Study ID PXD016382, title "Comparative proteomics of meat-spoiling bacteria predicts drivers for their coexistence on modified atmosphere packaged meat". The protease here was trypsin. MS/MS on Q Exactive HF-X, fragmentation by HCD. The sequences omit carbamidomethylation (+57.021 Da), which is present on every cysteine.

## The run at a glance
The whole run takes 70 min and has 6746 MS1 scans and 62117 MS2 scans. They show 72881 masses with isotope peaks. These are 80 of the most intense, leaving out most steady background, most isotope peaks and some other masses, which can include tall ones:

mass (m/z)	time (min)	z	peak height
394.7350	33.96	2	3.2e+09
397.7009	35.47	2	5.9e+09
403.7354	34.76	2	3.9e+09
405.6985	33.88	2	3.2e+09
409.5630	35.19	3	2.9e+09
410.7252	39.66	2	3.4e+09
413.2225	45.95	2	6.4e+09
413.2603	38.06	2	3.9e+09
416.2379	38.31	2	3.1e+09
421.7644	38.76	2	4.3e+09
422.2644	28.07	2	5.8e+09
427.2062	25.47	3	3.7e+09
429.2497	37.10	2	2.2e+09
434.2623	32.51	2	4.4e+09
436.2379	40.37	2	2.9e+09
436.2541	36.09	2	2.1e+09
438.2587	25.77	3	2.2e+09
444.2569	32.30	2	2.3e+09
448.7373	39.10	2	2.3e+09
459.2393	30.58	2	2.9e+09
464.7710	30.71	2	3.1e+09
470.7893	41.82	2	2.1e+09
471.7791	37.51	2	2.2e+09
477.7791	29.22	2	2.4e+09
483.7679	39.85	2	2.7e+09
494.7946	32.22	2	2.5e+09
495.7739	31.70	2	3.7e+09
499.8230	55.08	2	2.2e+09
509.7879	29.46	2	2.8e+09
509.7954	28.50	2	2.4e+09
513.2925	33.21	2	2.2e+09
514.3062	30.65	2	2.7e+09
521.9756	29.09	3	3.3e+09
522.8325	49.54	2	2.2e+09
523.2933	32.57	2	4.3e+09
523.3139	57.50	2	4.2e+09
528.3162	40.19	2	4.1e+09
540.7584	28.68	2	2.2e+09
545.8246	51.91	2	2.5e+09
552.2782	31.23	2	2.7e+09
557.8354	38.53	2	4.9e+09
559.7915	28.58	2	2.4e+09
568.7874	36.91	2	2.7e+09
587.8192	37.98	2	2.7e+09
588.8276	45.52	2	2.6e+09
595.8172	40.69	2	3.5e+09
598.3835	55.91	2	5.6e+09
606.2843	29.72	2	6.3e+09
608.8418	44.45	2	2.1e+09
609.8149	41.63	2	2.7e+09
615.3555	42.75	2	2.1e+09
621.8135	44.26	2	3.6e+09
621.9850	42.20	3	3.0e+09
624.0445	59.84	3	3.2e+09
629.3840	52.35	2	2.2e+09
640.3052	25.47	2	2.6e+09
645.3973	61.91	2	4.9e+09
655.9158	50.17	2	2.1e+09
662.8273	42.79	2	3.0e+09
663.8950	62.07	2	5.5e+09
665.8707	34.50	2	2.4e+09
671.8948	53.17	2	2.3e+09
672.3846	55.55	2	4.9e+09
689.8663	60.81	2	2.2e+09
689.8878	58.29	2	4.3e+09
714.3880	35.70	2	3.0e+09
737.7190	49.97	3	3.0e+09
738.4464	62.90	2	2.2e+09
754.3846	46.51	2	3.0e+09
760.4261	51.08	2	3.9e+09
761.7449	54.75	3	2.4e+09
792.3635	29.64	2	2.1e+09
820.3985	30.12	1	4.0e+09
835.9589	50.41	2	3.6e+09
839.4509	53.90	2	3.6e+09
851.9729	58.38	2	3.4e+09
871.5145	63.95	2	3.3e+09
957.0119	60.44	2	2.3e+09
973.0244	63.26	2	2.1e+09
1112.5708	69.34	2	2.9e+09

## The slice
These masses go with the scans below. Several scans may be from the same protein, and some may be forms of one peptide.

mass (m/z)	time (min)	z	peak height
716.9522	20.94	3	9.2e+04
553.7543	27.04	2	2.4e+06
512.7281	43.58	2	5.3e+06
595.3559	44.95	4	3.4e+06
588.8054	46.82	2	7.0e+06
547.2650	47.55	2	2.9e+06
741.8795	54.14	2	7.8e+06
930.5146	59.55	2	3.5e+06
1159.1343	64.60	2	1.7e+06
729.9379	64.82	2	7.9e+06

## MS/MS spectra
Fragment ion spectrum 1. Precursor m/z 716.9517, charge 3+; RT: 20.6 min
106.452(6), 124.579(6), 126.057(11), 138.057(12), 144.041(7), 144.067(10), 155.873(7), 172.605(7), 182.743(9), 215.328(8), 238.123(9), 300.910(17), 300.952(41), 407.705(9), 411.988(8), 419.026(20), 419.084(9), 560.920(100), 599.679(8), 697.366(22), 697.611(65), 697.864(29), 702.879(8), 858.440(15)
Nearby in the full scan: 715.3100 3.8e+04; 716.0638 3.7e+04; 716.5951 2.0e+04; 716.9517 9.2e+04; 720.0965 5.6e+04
Explained peaks: no ion series assigned
Best match: not identified

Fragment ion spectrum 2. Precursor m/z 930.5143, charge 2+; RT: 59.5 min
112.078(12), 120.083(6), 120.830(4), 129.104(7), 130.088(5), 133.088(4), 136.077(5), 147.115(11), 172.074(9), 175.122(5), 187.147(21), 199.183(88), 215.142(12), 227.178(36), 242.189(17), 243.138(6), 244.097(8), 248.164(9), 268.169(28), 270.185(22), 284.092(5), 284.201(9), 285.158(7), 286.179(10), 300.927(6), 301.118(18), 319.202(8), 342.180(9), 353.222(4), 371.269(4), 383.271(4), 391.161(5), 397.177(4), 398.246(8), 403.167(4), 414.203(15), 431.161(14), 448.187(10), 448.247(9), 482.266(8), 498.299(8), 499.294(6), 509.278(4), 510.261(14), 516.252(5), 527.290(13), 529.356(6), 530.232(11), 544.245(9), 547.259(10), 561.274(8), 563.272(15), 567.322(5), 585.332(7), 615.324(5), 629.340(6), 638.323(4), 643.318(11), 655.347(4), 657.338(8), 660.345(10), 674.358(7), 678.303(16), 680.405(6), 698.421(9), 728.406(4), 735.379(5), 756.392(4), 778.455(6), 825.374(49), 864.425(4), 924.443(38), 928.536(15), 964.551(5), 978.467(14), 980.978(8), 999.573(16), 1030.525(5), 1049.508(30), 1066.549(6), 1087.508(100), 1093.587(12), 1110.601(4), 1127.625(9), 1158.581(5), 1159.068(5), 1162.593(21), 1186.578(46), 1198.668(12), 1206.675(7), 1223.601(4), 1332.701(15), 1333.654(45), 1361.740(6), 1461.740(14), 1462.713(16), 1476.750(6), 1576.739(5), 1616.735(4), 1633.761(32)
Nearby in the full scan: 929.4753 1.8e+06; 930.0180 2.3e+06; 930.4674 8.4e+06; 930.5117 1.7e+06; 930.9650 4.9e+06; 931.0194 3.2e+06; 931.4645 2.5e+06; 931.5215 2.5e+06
Explained peaks:
147.12	y1
735.38	y6
864.43	y7
978.47	y8
1049.51	y9
1162.59	y10
1332.70	y12
1461.74	y13
286.18	b3
585.33	b6
698.42	b7
129.10	y1-H2O
130.09	y1-NH3
242.19	y2-H2O
516.25	y9-H2O++
629.34	y11-H2O++
268.17	b3-H2O
567.32	b6-H2O
680.41	b7-H2O
Best match: ATLIEGLIANECSEVIK, 0.90
From: Hydrolase (CKN69_07760, A0A7Z8D002)

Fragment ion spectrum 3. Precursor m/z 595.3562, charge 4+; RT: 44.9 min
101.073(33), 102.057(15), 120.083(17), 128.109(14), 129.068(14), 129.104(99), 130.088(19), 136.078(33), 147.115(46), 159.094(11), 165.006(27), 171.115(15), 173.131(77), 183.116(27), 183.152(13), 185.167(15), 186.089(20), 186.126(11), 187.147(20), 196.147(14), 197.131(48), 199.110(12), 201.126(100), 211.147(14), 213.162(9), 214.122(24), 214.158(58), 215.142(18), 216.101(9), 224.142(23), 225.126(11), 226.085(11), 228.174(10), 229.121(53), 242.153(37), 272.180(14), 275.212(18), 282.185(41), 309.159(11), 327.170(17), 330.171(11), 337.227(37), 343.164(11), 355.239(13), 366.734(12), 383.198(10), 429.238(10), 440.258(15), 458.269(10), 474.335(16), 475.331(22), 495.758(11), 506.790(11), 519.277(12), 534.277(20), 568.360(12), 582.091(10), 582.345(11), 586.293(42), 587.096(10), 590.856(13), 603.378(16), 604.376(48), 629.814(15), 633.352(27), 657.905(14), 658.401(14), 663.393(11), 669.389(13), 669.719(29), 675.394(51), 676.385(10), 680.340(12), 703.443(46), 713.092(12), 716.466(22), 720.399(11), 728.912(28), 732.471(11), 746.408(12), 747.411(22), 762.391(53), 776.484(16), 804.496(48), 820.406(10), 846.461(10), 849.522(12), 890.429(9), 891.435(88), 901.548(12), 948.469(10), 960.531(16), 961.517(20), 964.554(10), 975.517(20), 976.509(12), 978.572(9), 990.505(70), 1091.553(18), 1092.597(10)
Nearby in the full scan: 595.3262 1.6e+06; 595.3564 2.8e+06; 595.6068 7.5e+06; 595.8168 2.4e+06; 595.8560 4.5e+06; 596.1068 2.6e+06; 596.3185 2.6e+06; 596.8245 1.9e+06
Explained peaks:
147.12	y1
275.21	y2
475.33	y4
604.38	y5
703.44	y6
804.50	y7
728.91	y13++
675.39	y18+++
713.09	y19+++
242.15	b2
355.24	b3
129.10	y1-H2O
130.09	y1-NH3
458.27	y8-NH3++
720.40	y13-NH3++
224.14	b2-H2O
225.13	b2-NH3
337.23	b3-H2O
663.39	b6-H2O
776.48	b7-H2O
657.91	b12-H2O++
658.40	b12-NH3++
101.07	a1
214.16	a2
590.86	p-H2O++++
282.19	int PLA
309.16	int PTQ-H2O
327.17	int PTQ
330.17	int TVE
429.24	int VETV
440.26	int IPTQ
102.06	imm(E)
Best match: QIIPTQLKPLAENQTVETVKK, 0.90
From: Hydrolase (CKN69_07760, A0A7Z8D002)

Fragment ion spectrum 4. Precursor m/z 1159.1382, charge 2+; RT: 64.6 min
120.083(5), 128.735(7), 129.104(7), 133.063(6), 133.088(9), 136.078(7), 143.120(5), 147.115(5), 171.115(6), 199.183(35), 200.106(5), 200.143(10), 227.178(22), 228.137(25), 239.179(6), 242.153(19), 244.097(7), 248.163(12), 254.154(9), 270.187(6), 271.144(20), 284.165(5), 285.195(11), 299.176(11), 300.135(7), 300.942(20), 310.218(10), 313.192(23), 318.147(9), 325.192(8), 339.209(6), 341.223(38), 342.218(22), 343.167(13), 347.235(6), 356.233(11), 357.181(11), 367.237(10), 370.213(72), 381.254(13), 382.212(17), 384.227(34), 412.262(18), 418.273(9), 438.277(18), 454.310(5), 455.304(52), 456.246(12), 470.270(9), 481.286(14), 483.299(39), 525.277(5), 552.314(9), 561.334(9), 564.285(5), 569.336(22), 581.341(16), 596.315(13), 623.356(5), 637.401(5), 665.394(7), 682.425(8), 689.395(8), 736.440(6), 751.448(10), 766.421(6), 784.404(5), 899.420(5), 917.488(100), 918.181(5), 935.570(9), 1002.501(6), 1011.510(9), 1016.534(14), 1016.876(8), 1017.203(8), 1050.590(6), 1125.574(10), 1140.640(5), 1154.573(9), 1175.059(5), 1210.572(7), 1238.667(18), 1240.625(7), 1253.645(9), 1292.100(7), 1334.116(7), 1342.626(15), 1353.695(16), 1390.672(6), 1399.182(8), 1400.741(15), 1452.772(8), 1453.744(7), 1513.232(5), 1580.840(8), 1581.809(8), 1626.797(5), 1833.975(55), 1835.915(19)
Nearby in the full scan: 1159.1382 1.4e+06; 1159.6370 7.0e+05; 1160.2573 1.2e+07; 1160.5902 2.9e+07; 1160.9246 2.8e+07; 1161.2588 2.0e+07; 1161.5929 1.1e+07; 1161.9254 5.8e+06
Explained peaks: no ion series assigned
Best match: unassigned

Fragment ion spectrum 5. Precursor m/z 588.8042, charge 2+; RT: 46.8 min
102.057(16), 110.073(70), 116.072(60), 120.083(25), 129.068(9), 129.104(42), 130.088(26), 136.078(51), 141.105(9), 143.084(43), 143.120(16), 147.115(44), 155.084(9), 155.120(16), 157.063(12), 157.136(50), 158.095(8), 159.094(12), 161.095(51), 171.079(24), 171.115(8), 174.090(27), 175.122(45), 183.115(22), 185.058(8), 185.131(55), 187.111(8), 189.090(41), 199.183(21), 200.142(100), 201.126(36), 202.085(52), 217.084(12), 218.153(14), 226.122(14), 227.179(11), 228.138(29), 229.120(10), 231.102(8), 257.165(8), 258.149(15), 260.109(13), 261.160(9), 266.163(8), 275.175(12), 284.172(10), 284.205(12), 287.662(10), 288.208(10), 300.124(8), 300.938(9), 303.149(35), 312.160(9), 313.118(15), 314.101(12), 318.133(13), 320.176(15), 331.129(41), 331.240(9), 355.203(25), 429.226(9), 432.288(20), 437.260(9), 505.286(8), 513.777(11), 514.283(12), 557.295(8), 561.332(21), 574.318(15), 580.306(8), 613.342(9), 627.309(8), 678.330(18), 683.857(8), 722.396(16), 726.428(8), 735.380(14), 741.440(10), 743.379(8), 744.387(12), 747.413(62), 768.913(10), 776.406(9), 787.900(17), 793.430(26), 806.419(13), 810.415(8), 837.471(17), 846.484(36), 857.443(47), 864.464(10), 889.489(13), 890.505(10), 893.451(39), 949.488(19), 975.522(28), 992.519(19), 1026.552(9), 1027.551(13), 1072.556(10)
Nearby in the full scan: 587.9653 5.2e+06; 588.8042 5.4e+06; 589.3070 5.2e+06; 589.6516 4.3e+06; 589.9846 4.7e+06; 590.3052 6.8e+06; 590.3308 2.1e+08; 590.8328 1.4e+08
Explained peaks:
147.12	y1
218.15	y2
331.24	y3
432.29	y4
561.33	y5
747.41	y6
846.48	y7
975.52	y8
202.09	b2
331.13	b3
129.10	y1-H2O
130.09	y1-NH3
200.14	y2-H2O
201.13	y2-NH3
185.06	b2-NH3
313.12	b3-H2O
314.10	b3-NH3
174.09	a2
102.06	imm(E)
159.09	imm(W)
Best match: NSEVWETLAK, 0.99
From: Hydrolase (CKN69_07760, A0A7Z8D002)
Another precursor seems to contribute: ALVSATEMLNK/2 at m/z 588.82, with b2 185.13, y2 261.16, y4 505.29, y6 735.38, y7 806.42, y8 893.45, y9 992.52

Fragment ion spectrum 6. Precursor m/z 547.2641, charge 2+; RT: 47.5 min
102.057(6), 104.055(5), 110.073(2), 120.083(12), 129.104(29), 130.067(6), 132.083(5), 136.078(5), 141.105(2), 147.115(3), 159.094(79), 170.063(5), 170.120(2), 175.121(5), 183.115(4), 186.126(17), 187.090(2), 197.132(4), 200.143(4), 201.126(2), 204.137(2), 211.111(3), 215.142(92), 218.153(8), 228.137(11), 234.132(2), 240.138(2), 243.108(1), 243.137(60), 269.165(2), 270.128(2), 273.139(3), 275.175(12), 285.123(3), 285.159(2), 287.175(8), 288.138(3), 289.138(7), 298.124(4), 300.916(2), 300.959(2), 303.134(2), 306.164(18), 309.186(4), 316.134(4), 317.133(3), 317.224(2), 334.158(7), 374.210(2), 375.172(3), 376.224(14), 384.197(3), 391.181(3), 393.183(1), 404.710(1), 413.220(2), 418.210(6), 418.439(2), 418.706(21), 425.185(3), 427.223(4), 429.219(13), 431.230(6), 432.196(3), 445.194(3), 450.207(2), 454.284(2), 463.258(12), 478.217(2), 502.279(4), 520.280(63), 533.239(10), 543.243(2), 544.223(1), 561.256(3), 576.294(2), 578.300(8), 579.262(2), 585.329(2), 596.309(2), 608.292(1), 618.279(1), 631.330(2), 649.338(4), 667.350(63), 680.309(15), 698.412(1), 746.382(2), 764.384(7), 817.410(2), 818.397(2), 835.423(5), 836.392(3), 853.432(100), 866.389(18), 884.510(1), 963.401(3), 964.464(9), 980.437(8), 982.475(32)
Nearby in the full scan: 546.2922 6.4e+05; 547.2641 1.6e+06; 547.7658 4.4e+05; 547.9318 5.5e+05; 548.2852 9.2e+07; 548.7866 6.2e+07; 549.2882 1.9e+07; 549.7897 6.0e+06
Explained peaks:
175.12	y1
418.21	y3
533.24	y4
680.31	y5
866.39	y6
980.44	y7
228.14	b2
425.19	y6-NH3++
963.40	y7-NH3
211.11	b2-NH3
200.14	a2
120.08	imm(F)
159.09	imm(W)
Best match: INWFDQDR, 0.99
From: Hydrolase (CKN69_07760, A0A7Z8D002)

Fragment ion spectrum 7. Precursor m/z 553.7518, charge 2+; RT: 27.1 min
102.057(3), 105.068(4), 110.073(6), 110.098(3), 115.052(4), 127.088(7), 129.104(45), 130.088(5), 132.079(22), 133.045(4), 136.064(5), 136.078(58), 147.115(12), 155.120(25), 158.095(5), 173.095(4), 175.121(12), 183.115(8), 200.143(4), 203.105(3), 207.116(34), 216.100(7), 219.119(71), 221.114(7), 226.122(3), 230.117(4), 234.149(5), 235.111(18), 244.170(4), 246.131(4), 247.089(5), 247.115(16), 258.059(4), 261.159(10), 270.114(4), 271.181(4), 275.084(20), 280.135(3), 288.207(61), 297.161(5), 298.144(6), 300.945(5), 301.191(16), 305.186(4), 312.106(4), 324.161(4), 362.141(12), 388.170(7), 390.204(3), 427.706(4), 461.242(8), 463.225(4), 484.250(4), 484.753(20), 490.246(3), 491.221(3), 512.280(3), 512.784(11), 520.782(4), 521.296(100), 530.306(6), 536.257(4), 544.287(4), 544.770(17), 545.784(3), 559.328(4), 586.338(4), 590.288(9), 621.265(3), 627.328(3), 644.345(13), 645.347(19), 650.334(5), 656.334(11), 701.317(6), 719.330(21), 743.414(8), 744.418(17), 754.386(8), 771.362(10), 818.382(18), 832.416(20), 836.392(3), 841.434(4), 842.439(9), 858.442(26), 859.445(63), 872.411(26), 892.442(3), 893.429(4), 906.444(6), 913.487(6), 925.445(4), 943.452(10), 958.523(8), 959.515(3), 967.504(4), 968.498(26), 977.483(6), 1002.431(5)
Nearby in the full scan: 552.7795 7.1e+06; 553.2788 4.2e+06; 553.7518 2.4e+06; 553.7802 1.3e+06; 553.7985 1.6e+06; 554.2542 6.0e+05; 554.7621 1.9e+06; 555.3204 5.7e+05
Explained peaks:
147.12	y1
261.16	y2
390.20	y3
461.24	y4
590.29	y5
719.33	y6
832.42	y7
275.08	b2
388.17	b3
129.10	y1-H2O
130.09	y1-NH3
701.32	y6-H2O
258.06	b2-NH3
247.09	a2
102.06	imm(E)
133.05	imm(C(cam))
Best match: NCLEEAENK, 0.90
From: Hydrolase (CKN69_07760, A0A7Z8D002)
Another precursor seems to contribute: M[Oxidation]VDVNTQGPK/2 at m/z 552.78, with y2 244.17, b2 247.12, y3 301.19, b3 362.14, y6 644.35, y7 743.41, y8 858.44

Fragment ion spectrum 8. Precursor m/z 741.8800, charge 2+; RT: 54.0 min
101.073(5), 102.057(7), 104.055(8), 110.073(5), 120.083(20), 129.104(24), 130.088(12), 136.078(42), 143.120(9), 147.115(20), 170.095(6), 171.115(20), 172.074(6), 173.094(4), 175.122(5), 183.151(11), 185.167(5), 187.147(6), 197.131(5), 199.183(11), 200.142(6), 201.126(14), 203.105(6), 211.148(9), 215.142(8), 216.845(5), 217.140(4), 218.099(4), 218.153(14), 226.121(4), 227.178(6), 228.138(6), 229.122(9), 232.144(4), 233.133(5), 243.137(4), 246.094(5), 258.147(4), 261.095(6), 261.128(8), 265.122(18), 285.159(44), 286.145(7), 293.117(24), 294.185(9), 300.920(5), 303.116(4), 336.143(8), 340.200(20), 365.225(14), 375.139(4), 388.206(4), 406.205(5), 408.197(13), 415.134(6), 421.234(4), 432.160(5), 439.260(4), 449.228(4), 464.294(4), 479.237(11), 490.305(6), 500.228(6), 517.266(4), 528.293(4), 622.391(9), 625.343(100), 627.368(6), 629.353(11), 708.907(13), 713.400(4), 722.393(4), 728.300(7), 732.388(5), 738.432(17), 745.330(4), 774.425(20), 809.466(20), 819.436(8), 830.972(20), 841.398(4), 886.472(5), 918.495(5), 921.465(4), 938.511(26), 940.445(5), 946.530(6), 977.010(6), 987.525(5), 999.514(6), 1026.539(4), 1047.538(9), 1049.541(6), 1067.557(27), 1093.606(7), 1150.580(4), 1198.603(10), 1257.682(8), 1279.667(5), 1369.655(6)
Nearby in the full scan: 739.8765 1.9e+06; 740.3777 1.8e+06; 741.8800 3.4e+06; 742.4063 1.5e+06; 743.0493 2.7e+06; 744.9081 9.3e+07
Explained peaks:
147.12	y1
218.15	y2
365.23	y3
528.29	y4
625.34	y5
738.43	y6
809.47	y7
938.51	y8
1067.56	y9
1198.60	y10
1369.66	y12
171.12	b2
285.16	b3
745.33	b7
129.10	y1-H2O
130.09	y1-NH3
200.14	y2-H2O
201.13	y2-NH3
1049.54	y9-H2O
728.30	b7-NH3
143.12	a2
172.07	int GN
183.15	int IP-CO
211.15	int IP
218.10	int NM-CO
233.13	int PY-CO
246.09	int NM
261.10	int ME
261.13	int PY
303.12	int GNM
375.14	int NME
408.20	int PYF
432.16	int GNME
479.24	int PYFA
102.06	imm(E)
104.06	imm(M)
120.08	imm(F)
136.08	imm(Y)
Best match: IGNMEEAIPYFAK, 0.99
From: Hydrolase (CKN69_07760, A0A7Z8D002)

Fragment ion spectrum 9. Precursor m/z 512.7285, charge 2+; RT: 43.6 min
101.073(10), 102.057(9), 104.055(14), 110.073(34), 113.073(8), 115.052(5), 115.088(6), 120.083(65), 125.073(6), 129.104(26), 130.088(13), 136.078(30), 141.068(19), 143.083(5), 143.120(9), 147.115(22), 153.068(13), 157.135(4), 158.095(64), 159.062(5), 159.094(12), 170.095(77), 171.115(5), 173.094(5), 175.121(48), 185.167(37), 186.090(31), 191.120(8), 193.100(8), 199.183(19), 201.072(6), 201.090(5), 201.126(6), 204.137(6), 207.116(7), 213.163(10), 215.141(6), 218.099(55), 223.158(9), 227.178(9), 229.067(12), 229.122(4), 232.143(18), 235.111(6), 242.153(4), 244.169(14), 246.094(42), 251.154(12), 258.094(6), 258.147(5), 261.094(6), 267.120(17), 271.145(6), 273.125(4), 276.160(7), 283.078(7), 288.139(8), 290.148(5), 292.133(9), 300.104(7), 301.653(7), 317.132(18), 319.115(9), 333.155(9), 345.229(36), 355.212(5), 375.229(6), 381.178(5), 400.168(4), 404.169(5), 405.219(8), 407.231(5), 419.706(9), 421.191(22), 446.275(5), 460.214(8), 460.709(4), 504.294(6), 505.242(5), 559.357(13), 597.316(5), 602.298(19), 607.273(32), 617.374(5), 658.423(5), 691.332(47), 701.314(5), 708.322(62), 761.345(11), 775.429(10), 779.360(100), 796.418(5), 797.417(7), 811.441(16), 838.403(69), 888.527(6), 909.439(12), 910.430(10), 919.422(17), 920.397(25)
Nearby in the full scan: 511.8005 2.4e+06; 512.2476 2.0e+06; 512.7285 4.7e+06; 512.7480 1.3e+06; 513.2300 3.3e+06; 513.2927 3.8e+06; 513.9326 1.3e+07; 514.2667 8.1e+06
Explained peaks:
175.12	y1
290.15	y2
421.19	y3
607.27	y4
708.32	y5
779.36	y6
246.09	b2
317.13	b3
158.10	y1-NH3
273.13	y2-NH3
404.17	y3-NH3
761.35	y6-H2O
381.18	y6-H2O++
229.07	b2-NH3
300.10	b3-NH3
400.17	b4-H2O
218.10	a2
104.06	imm(M)
159.09	imm(W)
Best match: NMATWMDR, 0.99
From: Hydrolase (CKN69_07760, A0A7Z8D002)

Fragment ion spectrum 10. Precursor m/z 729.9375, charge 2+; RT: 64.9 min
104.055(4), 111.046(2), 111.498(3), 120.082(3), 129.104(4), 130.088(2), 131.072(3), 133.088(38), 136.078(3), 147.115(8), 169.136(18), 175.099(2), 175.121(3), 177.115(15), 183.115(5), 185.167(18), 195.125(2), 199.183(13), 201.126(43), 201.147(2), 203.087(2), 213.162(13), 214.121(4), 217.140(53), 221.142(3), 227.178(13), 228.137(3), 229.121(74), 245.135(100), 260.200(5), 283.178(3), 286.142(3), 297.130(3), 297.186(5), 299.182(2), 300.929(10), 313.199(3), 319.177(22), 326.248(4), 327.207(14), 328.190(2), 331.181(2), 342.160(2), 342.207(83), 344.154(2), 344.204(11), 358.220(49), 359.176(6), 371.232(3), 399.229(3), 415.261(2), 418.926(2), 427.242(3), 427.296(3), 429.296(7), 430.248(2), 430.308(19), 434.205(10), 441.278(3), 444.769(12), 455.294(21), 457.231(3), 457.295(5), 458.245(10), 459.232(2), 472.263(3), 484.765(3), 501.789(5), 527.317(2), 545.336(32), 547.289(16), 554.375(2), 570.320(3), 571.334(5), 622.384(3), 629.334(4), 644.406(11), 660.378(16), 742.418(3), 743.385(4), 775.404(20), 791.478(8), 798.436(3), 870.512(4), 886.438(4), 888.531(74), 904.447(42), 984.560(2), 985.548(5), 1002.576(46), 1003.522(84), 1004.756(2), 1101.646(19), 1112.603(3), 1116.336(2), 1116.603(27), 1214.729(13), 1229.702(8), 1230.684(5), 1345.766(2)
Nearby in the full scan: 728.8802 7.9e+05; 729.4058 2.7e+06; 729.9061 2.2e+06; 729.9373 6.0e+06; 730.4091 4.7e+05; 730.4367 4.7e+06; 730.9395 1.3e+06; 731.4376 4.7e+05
Explained peaks:
147.12	y1
260.20	y2
430.31	y4
545.34	y5
644.41	y6
791.48	y7
888.53	y8
444.77	y8++
1002.58	y9
501.79	y9++
1101.65	y10
1214.73	y11
1345.77	y12
245.14	b2
358.22	b3
457.30	b4
571.33	b5
129.10	y1-H2O
130.09	y1-NH3
985.55	y9-NH3
798.44	b7-NH3
217.14	a2
429.30	a4
286.14	int N[Deamidated]GL
327.21	int LVN
344.20	int MLV
359.18	int NPF
399.23	int N[Deamidated]GLI
458.25	int VNPF
459.23	int PFVN[Deamidated]
629.33	int PFVN[Deamidated]GL
104.06	imm(M)
120.08	imm(F)
Best match: IMLVNPFVN[Deamidated]GLIK, 0.99
From: Hydrolase (CKN69_07760, A0A7Z8D002)

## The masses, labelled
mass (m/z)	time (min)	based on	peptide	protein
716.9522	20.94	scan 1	unknown	-
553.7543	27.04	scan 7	NCLEEAENK	Hydrolase (A0A7Z8D002)
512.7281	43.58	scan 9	NMATWMDR	Hydrolase (A0A7Z8D002)
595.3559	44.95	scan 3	QIIPTQLKPLAENQTVETVKK	Hydrolase (A0A7Z8D002)
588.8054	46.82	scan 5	NSEVWETLAK	Hydrolase (A0A7Z8D002)
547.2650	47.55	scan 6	INWFDQDR	Hydrolase (A0A7Z8D002)
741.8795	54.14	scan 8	IGNMEEAIPYFAK	Hydrolase (A0A7Z8D002)
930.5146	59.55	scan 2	ATLIEGLIANECSEVIK	Hydrolase (A0A7Z8D002)
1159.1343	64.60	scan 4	unknown	-
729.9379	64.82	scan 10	IMLVNPFVN[Deamidated]GLIK	Hydrolase (A0A7Z8D002)

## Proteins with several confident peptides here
- Scans 2, 3, 5, 6, 7, 8, 9 and 10: 8 peptides of Hydrolase (CKN69_07760, A0A7Z8D002). These scans cover residues 24-36, 113-131, 178-236 and 302-309 of its 318 residues.